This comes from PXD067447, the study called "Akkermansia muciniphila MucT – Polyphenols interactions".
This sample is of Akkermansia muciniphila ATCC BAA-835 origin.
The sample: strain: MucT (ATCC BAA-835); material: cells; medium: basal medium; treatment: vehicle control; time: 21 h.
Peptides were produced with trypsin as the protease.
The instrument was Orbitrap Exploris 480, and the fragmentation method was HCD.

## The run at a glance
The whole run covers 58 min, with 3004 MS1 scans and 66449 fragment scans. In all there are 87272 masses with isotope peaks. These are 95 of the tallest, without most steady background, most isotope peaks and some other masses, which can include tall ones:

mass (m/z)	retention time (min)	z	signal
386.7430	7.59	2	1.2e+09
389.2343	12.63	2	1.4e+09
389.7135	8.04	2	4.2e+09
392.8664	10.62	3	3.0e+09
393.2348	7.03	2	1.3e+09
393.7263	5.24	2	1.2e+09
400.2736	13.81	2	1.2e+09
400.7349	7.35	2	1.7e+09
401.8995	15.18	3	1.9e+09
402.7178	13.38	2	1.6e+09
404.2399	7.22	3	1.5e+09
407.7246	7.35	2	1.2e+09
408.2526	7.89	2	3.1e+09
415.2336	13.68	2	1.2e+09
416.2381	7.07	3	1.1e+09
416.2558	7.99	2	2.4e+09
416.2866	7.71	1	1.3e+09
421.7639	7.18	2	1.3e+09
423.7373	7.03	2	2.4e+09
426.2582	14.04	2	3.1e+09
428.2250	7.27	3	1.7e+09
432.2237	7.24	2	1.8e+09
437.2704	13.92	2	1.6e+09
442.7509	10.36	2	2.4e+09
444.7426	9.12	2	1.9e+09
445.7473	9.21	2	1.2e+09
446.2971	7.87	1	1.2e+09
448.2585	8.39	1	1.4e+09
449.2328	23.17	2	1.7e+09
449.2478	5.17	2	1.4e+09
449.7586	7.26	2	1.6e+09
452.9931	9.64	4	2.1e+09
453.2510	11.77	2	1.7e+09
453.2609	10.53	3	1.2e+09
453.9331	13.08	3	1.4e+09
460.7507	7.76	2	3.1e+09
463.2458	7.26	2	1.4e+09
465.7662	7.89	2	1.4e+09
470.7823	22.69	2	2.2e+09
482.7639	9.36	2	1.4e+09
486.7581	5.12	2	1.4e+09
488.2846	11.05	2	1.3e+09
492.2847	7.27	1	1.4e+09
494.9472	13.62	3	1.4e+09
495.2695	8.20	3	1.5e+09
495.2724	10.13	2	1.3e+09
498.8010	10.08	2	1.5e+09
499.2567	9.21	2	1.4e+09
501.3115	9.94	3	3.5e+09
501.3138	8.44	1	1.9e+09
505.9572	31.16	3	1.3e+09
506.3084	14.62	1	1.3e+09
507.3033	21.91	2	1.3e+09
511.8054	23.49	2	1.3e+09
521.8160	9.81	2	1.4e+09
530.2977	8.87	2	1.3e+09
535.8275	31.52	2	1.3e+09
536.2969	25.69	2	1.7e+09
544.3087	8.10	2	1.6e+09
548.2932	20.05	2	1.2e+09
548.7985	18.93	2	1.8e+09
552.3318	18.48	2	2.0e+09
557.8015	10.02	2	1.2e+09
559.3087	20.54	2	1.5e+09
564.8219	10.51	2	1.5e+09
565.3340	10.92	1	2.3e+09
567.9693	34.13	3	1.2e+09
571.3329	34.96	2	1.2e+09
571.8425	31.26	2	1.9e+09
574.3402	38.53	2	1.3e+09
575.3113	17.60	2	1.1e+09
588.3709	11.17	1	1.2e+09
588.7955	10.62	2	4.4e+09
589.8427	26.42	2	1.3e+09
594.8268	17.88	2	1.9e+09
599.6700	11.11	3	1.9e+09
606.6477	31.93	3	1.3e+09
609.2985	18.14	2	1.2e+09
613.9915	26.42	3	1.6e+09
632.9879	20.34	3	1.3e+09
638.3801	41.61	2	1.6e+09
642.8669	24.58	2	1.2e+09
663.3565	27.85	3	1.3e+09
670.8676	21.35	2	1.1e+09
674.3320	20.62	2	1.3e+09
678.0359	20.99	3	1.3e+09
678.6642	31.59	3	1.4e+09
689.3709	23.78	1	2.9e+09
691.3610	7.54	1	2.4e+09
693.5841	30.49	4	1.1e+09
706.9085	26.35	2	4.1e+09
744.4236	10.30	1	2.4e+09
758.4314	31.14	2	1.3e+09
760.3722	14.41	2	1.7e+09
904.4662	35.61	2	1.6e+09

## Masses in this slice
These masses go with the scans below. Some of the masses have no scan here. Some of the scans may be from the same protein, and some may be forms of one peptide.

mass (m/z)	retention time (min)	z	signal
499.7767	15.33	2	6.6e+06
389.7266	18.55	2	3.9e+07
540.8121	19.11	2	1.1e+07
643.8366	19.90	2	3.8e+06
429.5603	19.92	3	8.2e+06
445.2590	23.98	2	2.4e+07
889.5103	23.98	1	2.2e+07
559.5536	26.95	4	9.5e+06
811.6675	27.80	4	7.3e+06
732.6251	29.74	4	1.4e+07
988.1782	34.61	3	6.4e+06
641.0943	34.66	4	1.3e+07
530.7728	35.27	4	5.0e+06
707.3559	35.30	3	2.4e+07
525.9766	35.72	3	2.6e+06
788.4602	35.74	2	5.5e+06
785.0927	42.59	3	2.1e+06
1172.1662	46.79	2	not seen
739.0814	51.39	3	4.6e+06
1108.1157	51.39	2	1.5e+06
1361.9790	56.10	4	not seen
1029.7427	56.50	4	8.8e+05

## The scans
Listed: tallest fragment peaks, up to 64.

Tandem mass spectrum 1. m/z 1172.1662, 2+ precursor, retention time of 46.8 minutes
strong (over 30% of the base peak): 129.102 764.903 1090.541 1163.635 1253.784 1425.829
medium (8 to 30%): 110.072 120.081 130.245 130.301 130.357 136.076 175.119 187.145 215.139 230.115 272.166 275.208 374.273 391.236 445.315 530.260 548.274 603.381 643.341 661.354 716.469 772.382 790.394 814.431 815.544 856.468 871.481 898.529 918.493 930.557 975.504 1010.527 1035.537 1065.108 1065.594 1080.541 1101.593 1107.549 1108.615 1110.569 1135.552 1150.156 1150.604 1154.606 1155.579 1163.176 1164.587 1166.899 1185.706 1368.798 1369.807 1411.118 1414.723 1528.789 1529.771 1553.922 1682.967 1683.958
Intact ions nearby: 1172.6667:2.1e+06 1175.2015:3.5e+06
Labelled peaks:
m/z 275.21: y2
m/z 374.27: y3
m/z 445.32: y4
m/z 603.38: y6
m/z 716.47: y7
m/z 815.54: y8
m/z 930.56: y9
m/z 1253.78: y12
m/z 1368.80: y13
m/z 1425.83: y14
m/z 1553.92: y15
m/z 1682.97: y16
m/z 898.53: y17^2
m/z 1065.11: y20^2
m/z 215.14: b2
m/z 548.27: b5
m/z 661.35: b6
m/z 790.39: b7
m/z 918.49: b8
m/z 975.50: b9
m/z 1090.54: b10
m/z 1528.79: b14
m/z 764.90: b14^2
m/z 814.43: b15^2
m/z 129.10: y1-H2O
m/z 530.26: b5-H2O
m/z 643.34: b6-H2O
m/z 772.38: b7-H2O
m/z 187.15: a2
m/z 1163.64: prec-NH3^2
m/z 230.12: int SAA
m/z 120.08: imm. F
m/z 1369.81: y13 M+1
m/z 1683.96: y16 M+1
Interpretation: TLGFELEKGDPLLDVLSAAVKK
P(correct): 99%
Runners-up: n/a

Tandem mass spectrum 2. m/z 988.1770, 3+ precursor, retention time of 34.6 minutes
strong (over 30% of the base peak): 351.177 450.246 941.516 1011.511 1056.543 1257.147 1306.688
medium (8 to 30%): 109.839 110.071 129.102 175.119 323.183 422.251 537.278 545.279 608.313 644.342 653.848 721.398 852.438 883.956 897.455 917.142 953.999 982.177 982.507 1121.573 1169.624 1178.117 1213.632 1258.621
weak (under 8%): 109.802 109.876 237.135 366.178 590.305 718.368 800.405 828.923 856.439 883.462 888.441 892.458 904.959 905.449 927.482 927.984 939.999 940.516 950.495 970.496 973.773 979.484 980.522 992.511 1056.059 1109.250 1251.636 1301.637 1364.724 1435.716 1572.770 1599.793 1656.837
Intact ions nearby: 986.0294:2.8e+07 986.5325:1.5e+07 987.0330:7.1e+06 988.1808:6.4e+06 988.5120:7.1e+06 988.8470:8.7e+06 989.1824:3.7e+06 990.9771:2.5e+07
Labelled peaks:
m/z 175.12: y1
m/z 545.28: y5
m/z 644.34: y6
m/z 941.52: y9
m/z 1056.54: y10
m/z 1169.62: y11
m/z 1306.69: y12
m/z 653.85: y12^2
m/z 1435.72: y13
m/z 718.37: y13^2
m/z 856.44: y15^2
m/z 927.48: y17^2
m/z 1056.06: y19^2
m/z 1121.57: y20^2
m/z 1178.12: y21^2
m/z 1213.63: y22^2
m/z 1257.15: y23^2
m/z 917.14: y25^3
m/z 351.18: b4
m/z 450.25: b5
m/z 537.28: b6
m/z 608.31: b7
m/z 721.40: b8
m/z 852.44: b9
m/z 980.52: b10
m/z 1251.64: b13
m/z 1364.72: b14
m/z 1656.84: b16
m/z 828.92: b16^2
m/z 897.46: b17^2
m/z 954.00: b18^2
m/z 1011.51: b19^2
m/z 590.31: b7-H2O
m/z 888.44: b17-H2O^2
m/z 323.18: a4
m/z 422.25: a5
m/z 982.18: prec-H2O^3
m/z 982.51: prec-NH3^3
m/z 237.14: int VH
m/z 366.18: int HID
m/z 110.07: imm. H
m/z 927.98: y17^2 M+1
Interpretation: GGVHVSAIMKEAALYEHIDPSLVGNAQR
P(correct): 99%
Runners-up: n/a

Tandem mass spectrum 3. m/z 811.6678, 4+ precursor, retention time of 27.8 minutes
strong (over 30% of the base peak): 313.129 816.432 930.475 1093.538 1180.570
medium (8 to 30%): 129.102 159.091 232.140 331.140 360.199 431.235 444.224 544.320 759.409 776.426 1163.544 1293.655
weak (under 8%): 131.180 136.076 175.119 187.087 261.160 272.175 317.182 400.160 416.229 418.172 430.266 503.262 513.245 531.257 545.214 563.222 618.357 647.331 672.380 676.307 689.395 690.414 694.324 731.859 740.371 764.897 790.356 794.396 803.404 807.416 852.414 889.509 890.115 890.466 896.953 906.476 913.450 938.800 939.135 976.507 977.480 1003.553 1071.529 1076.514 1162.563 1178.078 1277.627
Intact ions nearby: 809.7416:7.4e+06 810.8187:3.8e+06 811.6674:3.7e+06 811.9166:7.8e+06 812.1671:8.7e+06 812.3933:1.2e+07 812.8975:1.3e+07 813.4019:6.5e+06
Labelled peaks:
m/z 175.12: y1
m/z 618.36: y5
m/z 689.40: y6
m/z 776.43: y7
m/z 889.51: y8
m/z 1003.55: y9
m/z 1277.63: y23^2
m/z 938.80: y25^3
m/z 317.18: b3
m/z 430.27: b4
m/z 690.41: b6
m/z 1071.53: b19^2
m/z 1178.08: b21^2
m/z 807.42: prec-NH3^4
m/z 136.08: imm. Y
m/z 939.14: y25^3 M+1
Interpretation: STKIFLYDTTLRDGAQSEDVNLSATDKVR
P(correct): 90%
Runners-up: n/a
Likely co-fragmented peptide: GSWISYNGSQIAQGR, 2+, precursor 812.40. Ions: y2 232.14, b3 331.14, y3 360.20, y4 431.24, b4 444.22, b5 531.26, y5 544.32, y6 672.38, b6 694.32, y7 759.41, y8 816.43, y9 930.48, y10 1093.54, y11 1180.57, y12 1293.66

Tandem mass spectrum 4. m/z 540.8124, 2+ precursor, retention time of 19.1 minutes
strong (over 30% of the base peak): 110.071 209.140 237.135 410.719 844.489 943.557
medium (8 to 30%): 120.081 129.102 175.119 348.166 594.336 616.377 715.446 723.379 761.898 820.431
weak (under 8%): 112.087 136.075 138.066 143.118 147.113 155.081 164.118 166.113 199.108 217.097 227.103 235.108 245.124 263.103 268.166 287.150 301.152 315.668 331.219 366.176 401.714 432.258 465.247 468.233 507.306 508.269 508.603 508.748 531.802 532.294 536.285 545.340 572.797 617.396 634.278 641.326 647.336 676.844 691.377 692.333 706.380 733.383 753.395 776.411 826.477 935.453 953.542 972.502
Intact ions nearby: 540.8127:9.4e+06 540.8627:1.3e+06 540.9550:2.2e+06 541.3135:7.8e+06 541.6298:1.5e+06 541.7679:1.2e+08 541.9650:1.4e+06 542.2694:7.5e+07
Labelled peaks:
m/z 175.12: y1
m/z 432.26: y4
m/z 545.34: y5
m/z 616.38: y6
m/z 715.45: y7
m/z 844.49: y8
m/z 943.56: y9
m/z 237.14: b2
m/z 366.18: b3
m/z 465.25: b4
m/z 536.29: b5
m/z 245.12: y2-NH3
m/z 826.48: y8-H2O
m/z 348.17: b3-H2O
m/z 209.14: a2
m/z 531.80: prec-H2O^2
m/z 532.29: prec-NH3^2
m/z 110.07: imm. H
m/z 112.09: imm. R-NH3
Interpretation: HVEVALGISR
P(correct): 99%
Runners-up: n/a
Likely co-fragmented peptide: FDPESFRGK, 2+, precursor 541.77. Ions: y1 147.11, b2 263.10, y4 507.31, y5 594.34, y6 723.38, y7 820.43, y8 935.45

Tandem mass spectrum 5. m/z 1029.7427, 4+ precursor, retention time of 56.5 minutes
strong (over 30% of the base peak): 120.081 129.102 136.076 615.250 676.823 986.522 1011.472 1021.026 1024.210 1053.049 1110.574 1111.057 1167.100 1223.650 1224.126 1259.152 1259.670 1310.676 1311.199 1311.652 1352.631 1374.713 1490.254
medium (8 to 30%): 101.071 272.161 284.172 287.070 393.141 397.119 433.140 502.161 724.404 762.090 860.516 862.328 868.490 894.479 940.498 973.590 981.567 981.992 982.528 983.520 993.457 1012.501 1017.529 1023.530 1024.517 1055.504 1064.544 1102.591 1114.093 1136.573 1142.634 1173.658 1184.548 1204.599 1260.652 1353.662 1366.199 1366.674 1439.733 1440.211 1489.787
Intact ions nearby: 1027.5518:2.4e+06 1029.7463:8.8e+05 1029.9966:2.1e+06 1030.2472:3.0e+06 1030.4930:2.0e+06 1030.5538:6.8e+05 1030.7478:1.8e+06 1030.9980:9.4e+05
Labelled peaks: none
Interpretation: unidentified

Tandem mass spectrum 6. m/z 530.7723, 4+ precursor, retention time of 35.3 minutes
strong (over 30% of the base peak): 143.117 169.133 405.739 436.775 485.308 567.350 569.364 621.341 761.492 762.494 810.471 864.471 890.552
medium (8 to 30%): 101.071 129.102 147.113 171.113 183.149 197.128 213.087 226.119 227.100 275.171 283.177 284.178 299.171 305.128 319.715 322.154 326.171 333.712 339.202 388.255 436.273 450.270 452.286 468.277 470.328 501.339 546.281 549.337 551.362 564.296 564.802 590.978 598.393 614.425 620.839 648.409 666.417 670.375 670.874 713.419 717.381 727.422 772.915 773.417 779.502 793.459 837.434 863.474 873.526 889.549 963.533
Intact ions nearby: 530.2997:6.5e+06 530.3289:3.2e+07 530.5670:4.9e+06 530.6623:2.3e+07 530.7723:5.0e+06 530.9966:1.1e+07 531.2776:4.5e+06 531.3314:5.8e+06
Labelled peaks:
m/z 283.18: y4^2
m/z 793.46: y6
m/z 772.92: y12^2
m/z 837.43: y13^2
m/z 590.98: y14^3
m/z 322.15: a2
m/z 101.07: imm. Q
m/z 773.42: y12^2 M+1
Interpretation: WYPELEQMHLIDYKVR
P(correct): 90%
Runners-up: n/a
Likely co-fragmented peptide: EKIVVPIPDIPQLK, 3+, precursor 530.33. Ions: y1 147.11, y3 388.26, y4 485.31, b5 569.36, y5 598.39, b6 666.42, y6 713.42, b7 779.50, y7 810.47

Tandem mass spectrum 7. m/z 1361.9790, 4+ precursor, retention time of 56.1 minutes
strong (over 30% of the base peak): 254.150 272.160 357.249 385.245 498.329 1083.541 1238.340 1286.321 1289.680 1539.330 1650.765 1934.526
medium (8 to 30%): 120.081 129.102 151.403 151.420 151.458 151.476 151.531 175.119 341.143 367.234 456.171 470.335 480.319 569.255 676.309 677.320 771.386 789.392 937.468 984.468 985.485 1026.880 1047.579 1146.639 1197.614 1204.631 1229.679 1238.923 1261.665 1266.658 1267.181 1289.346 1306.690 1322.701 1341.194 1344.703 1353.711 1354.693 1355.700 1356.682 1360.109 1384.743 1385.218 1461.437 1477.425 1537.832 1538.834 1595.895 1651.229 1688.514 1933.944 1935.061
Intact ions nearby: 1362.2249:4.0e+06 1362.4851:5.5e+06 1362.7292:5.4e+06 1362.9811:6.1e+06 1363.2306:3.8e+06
Labelled peaks: none
Interpretation: unassigned

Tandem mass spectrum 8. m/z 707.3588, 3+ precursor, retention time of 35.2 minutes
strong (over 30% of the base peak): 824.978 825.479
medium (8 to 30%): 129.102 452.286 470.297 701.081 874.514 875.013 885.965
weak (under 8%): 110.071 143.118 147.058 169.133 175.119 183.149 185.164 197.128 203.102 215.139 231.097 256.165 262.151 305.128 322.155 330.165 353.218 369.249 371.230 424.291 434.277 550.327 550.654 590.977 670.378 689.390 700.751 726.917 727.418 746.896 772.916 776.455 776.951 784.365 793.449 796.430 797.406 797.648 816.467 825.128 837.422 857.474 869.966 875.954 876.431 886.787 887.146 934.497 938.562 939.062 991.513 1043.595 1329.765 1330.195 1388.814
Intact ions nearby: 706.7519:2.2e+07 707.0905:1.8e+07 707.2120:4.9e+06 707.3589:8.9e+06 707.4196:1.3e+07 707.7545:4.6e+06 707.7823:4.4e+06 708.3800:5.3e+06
The same neutral mass as scan 6, in a different charge state and at about the same time. Shared peaks include scan 6's y6, y12^2, y13^2 and y14^3.
Labelled peaks:
m/z 175.12: y1
m/z 793.45: y6
m/z 1043.60: y8
m/z 772.92: y12^2
m/z 837.42: y13^2
m/z 885.97: y14^2
m/z 590.98: y14^3
m/z 322.16: a2
m/z 110.07: imm. H
Interpretation: WYPELEQMHLIDYKVR
P(correct): 90%
Runners-up: n/a

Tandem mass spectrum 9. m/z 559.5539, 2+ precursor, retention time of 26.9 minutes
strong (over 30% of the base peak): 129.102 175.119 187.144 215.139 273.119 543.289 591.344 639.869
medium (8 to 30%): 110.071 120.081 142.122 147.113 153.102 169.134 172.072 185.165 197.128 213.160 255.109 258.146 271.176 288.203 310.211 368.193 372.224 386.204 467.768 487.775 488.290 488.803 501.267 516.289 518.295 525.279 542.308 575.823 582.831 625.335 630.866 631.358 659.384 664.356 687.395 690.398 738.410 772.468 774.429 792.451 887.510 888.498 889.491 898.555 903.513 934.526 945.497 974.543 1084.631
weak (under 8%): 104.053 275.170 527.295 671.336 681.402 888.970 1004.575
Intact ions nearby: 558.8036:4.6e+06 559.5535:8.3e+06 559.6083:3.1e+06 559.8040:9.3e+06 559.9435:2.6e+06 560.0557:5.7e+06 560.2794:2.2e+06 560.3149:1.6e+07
Labelled peaks: none
Interpretation: unidentified

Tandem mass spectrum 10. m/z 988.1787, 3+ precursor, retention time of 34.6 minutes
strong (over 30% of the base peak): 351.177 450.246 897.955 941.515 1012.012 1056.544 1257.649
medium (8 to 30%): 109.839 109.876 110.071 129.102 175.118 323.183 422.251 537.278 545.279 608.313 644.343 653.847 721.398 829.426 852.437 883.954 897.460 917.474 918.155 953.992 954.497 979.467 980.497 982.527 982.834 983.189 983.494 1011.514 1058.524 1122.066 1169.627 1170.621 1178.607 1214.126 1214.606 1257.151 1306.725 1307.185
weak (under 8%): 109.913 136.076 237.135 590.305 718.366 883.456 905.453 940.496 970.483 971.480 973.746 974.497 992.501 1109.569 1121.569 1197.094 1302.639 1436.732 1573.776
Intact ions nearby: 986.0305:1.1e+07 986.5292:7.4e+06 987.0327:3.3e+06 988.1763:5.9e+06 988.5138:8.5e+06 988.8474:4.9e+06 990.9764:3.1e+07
Same precursor as scan 2 and at about the same time. Shared peaks include scan 2's y6, y9, y10, y11, y12^2, y13^2, y20^2 and y23^2.
Labelled peaks:
m/z 175.12: y1
m/z 545.28: y5
m/z 644.34: y6
m/z 941.52: y9
m/z 1056.54: y10
m/z 1169.63: y11
m/z 653.85: y12^2
m/z 718.37: y13^2
m/z 1121.57: y20^2
m/z 1257.15: y23^2
m/z 351.18: b4
m/z 450.25: b5
m/z 537.28: b6
m/z 608.31: b7
m/z 721.40: b8
m/z 852.44: b9
m/z 1109.57: b11
m/z 897.46: b17^2
m/z 953.99: b18^2
m/z 1011.51: b19^2
m/z 883.46: y16-NH3^2
m/z 983.49: y18-NH3^2
m/z 590.31: b7-H2O
m/z 323.18: a4
m/z 422.25: a5
m/z 237.14: int VH
m/z 110.07: imm. H
m/z 136.08: imm. Y
m/z 883.95: y16-NH3^2 M+1
m/z 897.96: b17^2 M+1
m/z 954.50: b18^2 M+1
m/z 1012.01: b19^2 M+1
m/z 1170.62: y11 M+1
Interpretation: GGVHVSAIMKEAALYEHIDPSLVGNAQR
P(correct): 99%
Runners-up: n/a

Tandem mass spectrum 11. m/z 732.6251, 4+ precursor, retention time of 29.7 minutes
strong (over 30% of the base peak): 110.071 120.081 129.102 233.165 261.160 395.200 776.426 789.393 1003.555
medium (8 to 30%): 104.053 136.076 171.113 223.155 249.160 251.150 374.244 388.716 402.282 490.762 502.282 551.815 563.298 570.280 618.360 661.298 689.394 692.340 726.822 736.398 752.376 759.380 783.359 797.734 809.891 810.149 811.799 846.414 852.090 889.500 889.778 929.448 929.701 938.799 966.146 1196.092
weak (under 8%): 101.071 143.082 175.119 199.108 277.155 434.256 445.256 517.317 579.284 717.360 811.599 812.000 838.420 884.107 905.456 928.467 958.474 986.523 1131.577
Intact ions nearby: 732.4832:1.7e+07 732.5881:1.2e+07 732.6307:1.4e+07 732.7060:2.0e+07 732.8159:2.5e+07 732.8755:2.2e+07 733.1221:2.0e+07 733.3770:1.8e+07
Relative to scan 3, the neutral mass is about 316.17 Da lighter. The peaks in common include scan 3's y1, y5, y6, y7, y8, y9 and y25^3. Shifted by that mass: that scan's b6 to 374.24 (b3 here).
Labelled peaks:
m/z 175.12: y1
m/z 402.28: y3
m/z 517.32: y4
m/z 618.36: y5
m/z 689.39: y6
m/z 776.43: y7
m/z 388.72: y7^2
m/z 889.50: y8
m/z 445.26: y8^2
m/z 1003.56: y9
m/z 502.28: y9^2
m/z 551.82: y10^2
m/z 717.36: y13^2
m/z 759.38: y21^3
m/z 1196.09: y22^2
m/z 797.73: y22^3
m/z 852.09: y23^3
m/z 889.78: y24^3
m/z 938.80: y25^3
m/z 261.16: b2
m/z 374.24: b3
m/z 986.52: y9-NH3
m/z 233.17: a2
m/z 249.16: int LY-CO
m/z 277.16: int LY
m/z 101.07: imm. Q
m/z 120.08: imm. F
m/z 136.08: imm. Y
Interpretation: IFLYDTTLRDGAQSEDVNLSATDKVR
P(correct): 99%
Runners-up: n/a

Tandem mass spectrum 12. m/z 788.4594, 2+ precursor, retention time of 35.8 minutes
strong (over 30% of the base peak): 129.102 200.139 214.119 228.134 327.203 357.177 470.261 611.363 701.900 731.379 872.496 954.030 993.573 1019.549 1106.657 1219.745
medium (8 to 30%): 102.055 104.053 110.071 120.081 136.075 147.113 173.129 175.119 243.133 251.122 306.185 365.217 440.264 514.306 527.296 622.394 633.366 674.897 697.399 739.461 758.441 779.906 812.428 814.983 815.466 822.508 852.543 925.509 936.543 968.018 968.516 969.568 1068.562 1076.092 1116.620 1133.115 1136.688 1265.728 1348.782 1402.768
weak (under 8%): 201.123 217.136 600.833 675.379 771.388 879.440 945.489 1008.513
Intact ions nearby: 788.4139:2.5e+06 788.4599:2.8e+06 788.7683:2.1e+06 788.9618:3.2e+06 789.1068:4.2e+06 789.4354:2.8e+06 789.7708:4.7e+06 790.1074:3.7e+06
Labelled peaks:
m/z 147.11: y1
m/z 622.39: y5
m/z 822.51: y7
m/z 936.54: y8
m/z 993.57: y9
m/z 1106.66: y10
m/z 1219.75: y11
m/z 1348.78: y12
m/z 674.90: y12^2
m/z 228.13: b2
m/z 357.18: b3
m/z 470.26: b4
m/z 129.10: y1-H2O
m/z 200.14: a2
m/z 102.06: imm. E
m/z 120.08: imm. F
Interpretation: NLEIIGNSISFLKK
P(correct): 99%
Runners-up: n/a

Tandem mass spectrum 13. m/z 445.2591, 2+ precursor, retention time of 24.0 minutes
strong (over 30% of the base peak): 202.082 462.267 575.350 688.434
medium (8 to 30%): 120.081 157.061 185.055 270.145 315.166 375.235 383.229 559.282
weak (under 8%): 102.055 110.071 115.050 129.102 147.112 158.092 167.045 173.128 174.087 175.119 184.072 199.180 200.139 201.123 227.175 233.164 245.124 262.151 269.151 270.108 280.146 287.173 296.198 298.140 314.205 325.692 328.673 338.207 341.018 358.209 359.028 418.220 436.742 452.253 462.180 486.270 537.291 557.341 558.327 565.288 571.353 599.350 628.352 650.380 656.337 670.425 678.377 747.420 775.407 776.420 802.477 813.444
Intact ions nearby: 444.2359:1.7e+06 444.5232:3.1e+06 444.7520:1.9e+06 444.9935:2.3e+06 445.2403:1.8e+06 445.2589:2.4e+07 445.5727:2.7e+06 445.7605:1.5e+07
Labelled peaks:
m/z 175.12: y1
m/z 262.15: y2
m/z 375.24: y3
m/z 462.27: y4
m/z 575.35: y5
m/z 688.43: y6
m/z 802.48: y7
m/z 202.08: b2
m/z 315.17: b3
m/z 158.09: y1-NH3
m/z 245.12: y2-NH3
m/z 358.21: y3-NH3
m/z 557.34: y5-H2O
m/z 558.33: y5-NH3
m/z 670.43: y6-H2O
m/z 184.07: b2-H2O
m/z 185.06: b2-NH3
m/z 298.14: b3-NH3
m/z 174.09: a2
m/z 287.17: a3
m/z 436.74: prec-NH3^2
m/z 173.13: int LS-CO
m/z 199.18: int IL-CO
m/z 201.12: int LS
m/z 227.18: int IL
m/z 296.20: int ILS-H2O
m/z 314.21: int ILS
Interpretation: SNILSLSR
P(correct): 99%
Runners-up: n/a
Likely co-fragmented peptide: FRNFLPPESAR, 3+, precursor 445.24. Ions: b3 418.22, y5 559.28, b4 565.29, y6 656.34

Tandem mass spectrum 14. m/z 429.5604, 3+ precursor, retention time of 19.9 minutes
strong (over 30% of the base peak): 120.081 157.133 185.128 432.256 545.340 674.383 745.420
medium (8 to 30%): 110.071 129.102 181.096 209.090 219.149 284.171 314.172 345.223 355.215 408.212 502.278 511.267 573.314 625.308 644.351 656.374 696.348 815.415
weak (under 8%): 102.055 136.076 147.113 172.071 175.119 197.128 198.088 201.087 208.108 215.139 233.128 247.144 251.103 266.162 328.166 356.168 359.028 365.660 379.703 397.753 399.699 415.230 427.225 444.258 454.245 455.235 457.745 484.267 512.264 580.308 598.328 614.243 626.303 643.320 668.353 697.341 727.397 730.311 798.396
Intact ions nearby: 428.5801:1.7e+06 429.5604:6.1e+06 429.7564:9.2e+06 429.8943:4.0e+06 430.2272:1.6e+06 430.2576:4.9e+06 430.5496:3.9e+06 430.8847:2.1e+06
Labelled peaks:
m/z 147.11: y1
m/z 284.17: y2
m/z 502.28: y4
m/z 573.31: y5
m/z 644.35: y6
m/z 379.70: y7^2
m/z 815.42: y8
m/z 408.21: y8^2
m/z 457.75: y9^2
m/z 643.32: b6
m/z 129.10: y1-H2O
m/z 266.16: y2-H2O
m/z 484.27: y4-H2O
m/z 798.40: y8-NH3
m/z 399.70: y8-NH3^2
m/z 208.11: b2-H2O
m/z 209.09: b2-NH3
m/z 454.25: b4-H2O
m/z 511.27: b5-H2O
m/z 625.31: b6-H2O
m/z 696.35: b7-H2O
m/z 356.17: int FAH
m/z 110.07: imm. H
m/z 120.08: imm. F
Interpretation: QPFVGNAAFAHK
P(correct): 99%
Runners-up: n/a

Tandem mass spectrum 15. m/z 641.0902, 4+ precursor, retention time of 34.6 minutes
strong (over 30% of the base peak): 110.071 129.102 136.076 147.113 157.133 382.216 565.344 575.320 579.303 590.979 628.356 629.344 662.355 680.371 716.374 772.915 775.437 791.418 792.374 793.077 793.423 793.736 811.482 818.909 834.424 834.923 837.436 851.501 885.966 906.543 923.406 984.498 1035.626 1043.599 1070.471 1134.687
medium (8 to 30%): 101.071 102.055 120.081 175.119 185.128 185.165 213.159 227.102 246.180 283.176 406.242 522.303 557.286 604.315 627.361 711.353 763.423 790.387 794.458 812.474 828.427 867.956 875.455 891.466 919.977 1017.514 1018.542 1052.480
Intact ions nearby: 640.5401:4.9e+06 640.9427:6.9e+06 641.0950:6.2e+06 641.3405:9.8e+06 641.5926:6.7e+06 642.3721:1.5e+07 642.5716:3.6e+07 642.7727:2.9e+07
Against scan 6, the neutral mass is about 441.27 Da heavier. Recurring here: that scan's y4^2, y12^2, y13^2 and y14^3.
Labelled peaks:
m/z 175.12: y1
m/z 565.34: y4
m/z 283.18: y4^2
m/z 680.37: y5
m/z 906.54: y7
m/z 1043.60: y8
m/z 522.30: y8^2
m/z 716.37: y11^2
m/z 772.92: y12^2
m/z 837.44: y13^2
m/z 885.97: y14^2
m/z 590.98: y14^3
m/z 793.08: y18^3
m/z 185.13: b2
m/z 628.36: b5
m/z 791.42: b6
m/z 1017.51: b8
m/z 662.36: y5-H2O
m/z 828.43: y13-H2O^2
m/z 557.29: b9-NH3^2
m/z 157.13: a2
m/z 763.42: a6
m/z 227.10: int PE
m/z 101.07: imm. Q
m/z 102.06: imm. E
m/z 110.07: imm. H
m/z 136.08: imm. Y
Interpretation: ALTRWYPELEQMHLIDYKVR
P(correct): 99%
Runners-up: n/a

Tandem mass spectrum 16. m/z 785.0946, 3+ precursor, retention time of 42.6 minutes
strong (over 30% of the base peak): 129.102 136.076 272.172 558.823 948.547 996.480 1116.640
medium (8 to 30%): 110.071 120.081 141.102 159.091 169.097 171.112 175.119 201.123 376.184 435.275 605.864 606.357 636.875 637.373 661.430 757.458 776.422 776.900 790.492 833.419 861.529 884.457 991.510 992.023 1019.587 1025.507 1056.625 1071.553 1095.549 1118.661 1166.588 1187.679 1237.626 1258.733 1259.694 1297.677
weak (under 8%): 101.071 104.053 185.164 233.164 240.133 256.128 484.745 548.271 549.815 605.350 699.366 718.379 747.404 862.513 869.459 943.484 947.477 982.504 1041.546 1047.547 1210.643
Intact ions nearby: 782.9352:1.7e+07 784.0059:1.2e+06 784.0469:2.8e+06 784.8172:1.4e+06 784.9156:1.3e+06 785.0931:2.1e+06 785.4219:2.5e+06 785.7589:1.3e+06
Labelled peaks:
m/z 175.12: y1
m/z 435.28: y3
m/z 661.43: y5
m/z 790.49: y6
m/z 861.53: y7
m/z 948.55: y8
m/z 1019.59: y9
m/z 1116.64: y10
m/z 558.82: y10^2
m/z 1187.68: y11
m/z 1258.73: y12
m/z 718.38: b7
m/z 833.42: b8
m/z 996.48: b9
m/z 1095.55: b10
m/z 548.27: b10^2
m/z 1166.59: b11
m/z 1237.63: b12
m/z 549.82: y10-H2O^2
m/z 1047.55: y20-NH3^2
m/z 141.10: int AP-CO
m/z 169.10: int AP
m/z 171.11: int LG
m/z 240.13: int AAP
m/z 256.13: int PAS
m/z 120.08: imm. F
m/z 136.08: imm. Y
Interpretation: KNAALGYDYVAAPASAELLFLR
P(correct): 99%
Runners-up: n/a

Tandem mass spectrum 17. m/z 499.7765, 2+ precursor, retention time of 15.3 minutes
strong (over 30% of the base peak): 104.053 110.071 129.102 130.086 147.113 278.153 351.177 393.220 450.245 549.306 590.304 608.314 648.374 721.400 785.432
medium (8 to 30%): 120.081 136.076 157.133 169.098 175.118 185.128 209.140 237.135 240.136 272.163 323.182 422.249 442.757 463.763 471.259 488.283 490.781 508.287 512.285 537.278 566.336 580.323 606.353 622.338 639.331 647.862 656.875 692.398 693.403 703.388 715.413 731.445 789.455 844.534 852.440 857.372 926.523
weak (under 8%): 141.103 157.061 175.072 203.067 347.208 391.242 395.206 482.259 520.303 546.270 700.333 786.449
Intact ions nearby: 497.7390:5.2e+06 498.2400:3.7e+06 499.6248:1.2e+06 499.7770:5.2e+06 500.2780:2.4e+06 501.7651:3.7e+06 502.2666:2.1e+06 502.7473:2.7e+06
Compared with scan 2, this peptide measures about 1963.97 Da lighter. The peaks in common include scan 2's b4, b5, b6, b7, b8 and b9.
Labelled peaks:
m/z 147.11: y1
m/z 278.15: y2
m/z 549.31: y5
m/z 648.37: y6
m/z 785.43: y7
m/z 393.22: y7^2
m/z 442.76: y8^2
m/z 351.18: b4
m/z 450.25: b5
m/z 537.28: b6
m/z 608.31: b7
m/z 721.40: b8
m/z 852.44: b9
m/z 129.10: y1-H2O
m/z 130.09: y1-NH3
m/z 590.30: b7-H2O
m/z 703.39: b8-H2O
m/z 323.18: a4
m/z 422.25: a5
m/z 580.32: a7
m/z 693.40: a8
m/z 157.13: int AI-CO
m/z 185.13: int AI
m/z 209.14: int VH-CO
m/z 237.14: int VH
m/z 395.21: int HVSA
m/z 104.05: imm. M
m/z 110.07: imm. H
Interpretation: GGVHVSAIMK
P(correct): 99%
Runners-up: n/a

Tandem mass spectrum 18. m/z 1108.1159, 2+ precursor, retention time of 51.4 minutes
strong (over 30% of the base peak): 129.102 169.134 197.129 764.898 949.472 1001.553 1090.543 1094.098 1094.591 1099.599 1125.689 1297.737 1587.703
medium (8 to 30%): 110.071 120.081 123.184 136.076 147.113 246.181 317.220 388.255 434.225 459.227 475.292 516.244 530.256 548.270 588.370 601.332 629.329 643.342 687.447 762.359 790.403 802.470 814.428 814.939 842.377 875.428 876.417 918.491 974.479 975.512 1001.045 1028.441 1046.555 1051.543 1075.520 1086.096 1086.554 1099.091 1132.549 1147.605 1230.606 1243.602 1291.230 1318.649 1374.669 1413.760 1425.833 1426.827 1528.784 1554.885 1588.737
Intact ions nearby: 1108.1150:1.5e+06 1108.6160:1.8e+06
Compared with scan 1, the neutral mass is about 128.10 Da lighter. Shared peaks include scan 1's b5, b7, b8, b9, b10, b14, b14^2 and b15^2. Moved by the same mass: that scan's y2 to 147.11 (y1 here), y4 to 317.22 (y3 here), y6 to 475.29 (y5 here), y7 to 588.37 (y6 here), y8 to 687.45 (y7 here).
Labelled peaks:
m/z 147.11: y1
m/z 246.18: y2
m/z 317.22: y3
m/z 388.26: y4
m/z 475.29: y5
m/z 588.37: y6
m/z 687.45: y7
m/z 802.47: y8
m/z 1125.69: y11
m/z 1297.74: y13
m/z 1425.83: y14
m/z 1554.89: y15
m/z 1001.05: y19^2
m/z 548.27: b5
m/z 790.40: b7
m/z 918.49: b8
m/z 975.51: b9
m/z 1090.54: b10
m/z 1413.76: b13
m/z 1528.78: b14
m/z 764.90: b14^2
m/z 814.43: b15^2
m/z 129.10: y1-H2O
m/z 197.13: b2-H2O
m/z 530.26: b5-H2O
m/z 643.34: b6-H2O
m/z 1099.09: prec-H2O^2
m/z 1099.60: prec-NH3^2
m/z 120.08: imm. F
m/z 1001.55: y19^2 M+1
m/z 1426.83: y14 M+1
Interpretation: TLGFELEKGDPLLDVLSAAVK
P(correct): 99%
Runners-up: n/a

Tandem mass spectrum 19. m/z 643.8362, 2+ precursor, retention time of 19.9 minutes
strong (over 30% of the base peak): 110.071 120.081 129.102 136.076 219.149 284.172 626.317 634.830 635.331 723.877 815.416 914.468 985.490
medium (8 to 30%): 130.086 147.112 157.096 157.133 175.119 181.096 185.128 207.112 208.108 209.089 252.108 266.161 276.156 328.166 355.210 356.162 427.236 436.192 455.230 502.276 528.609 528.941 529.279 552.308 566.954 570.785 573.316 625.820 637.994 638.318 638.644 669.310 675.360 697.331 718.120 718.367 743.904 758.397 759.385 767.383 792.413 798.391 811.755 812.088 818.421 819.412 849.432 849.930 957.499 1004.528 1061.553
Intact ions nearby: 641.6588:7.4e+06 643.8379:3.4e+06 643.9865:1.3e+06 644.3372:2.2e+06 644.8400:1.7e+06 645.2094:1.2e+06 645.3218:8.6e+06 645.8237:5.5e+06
Same neutral mass as scan 14, in a different charge state and at about the same time. Recurring here: that scan's y1, y2, y4, y5 and y8.
Labelled peaks:
m/z 147.11: y1
m/z 284.17: y2
m/z 355.21: y3
m/z 502.28: y4
m/z 573.32: y5
m/z 758.40: y7
m/z 815.42: y8
m/z 1061.55: y10
m/z 529.28: b5
m/z 570.79: b11^2
m/z 129.10: y1-H2O
m/z 130.09: y1-NH3
m/z 266.16: y2-H2O
m/z 798.39: y8-NH3
m/z 208.11: b2-H2O
m/z 209.09: b2-NH3
m/z 356.16: b3-NH3
m/z 455.23: b4-NH3
m/z 697.33: b7-NH3
m/z 767.38: b8-H2O
m/z 985.49: b10-H2O
m/z 634.83: prec-H2O^2
m/z 635.33: prec-NH3^2
m/z 157.10: int VG
m/z 110.07: imm. H
m/z 120.08: imm. F
Interpretation: QPFVGNAAFAHK
P(correct): 99%
Runners-up: n/a

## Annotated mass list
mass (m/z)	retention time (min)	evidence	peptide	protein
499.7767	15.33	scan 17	GGVHVSAIMK	Citramalate synthase (B2UP78)
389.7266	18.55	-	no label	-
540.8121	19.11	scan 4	HVEVALGISR	Citramalate synthase (B2UP78)
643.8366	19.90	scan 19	QPFVGNAAFAHK	Citramalate synthase (B2UP78)
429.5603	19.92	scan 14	QPFVGNAAFAHK	Citramalate synthase (B2UP78)
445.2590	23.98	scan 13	SNILSLSR	Citramalate synthase (B2UP78)
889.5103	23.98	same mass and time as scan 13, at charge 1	SNILSLSR	Citramalate synthase (B2UP78)
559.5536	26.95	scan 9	no label	-
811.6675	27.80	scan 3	STKIFLYDTTLRDGAQSEDVNLSATDKVR	Citramalate synthase (B2UP78)
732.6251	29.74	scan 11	IFLYDTTLRDGAQSEDVNLSATDKVR	Citramalate synthase (B2UP78)
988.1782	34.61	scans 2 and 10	GGVHVSAIMKEAALYEHIDPSLVGNAQR	Citramalate synthase (B2UP78)
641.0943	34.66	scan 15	ALTRWYPELEQMHLIDYKVR	Citramalate synthase (B2UP78)
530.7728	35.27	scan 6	WYPELEQMHLIDYKVR	Citramalate synthase (B2UP78)
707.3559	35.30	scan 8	WYPELEQMHLIDYKVR	Citramalate synthase (B2UP78)
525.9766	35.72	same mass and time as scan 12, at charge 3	NLEIIGNSISFLKK	Citramalate synthase (B2UP78)
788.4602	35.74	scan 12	NLEIIGNSISFLKK	Citramalate synthase (B2UP78)
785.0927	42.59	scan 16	KNAALGYDYVAAPASAELLFLR	Citramalate synthase (B2UP78)
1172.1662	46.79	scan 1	TLGFELEKGDPLLDVLSAAVKK	Citramalate synthase (B2UP78)
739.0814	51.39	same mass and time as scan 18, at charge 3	TLGFELEKGDPLLDVLSAAVK	Citramalate synthase (B2UP78)
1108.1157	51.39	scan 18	TLGFELEKGDPLLDVLSAAVK	Citramalate synthase (B2UP78)
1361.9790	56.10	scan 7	no label	-
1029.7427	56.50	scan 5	no label	-

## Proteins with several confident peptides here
- Scans 1, 2, 3, 4, 6, 8, 10, 11, 12, 13, 14, 15, 16, 17, 18 and 19: 13 peptides of Citramalate synthase (Amuc_2039, B2UP78). These scans cover residues 2-30, 111-120, 123-136, 290-329, 339-389 and 453-472 of its 544 residues.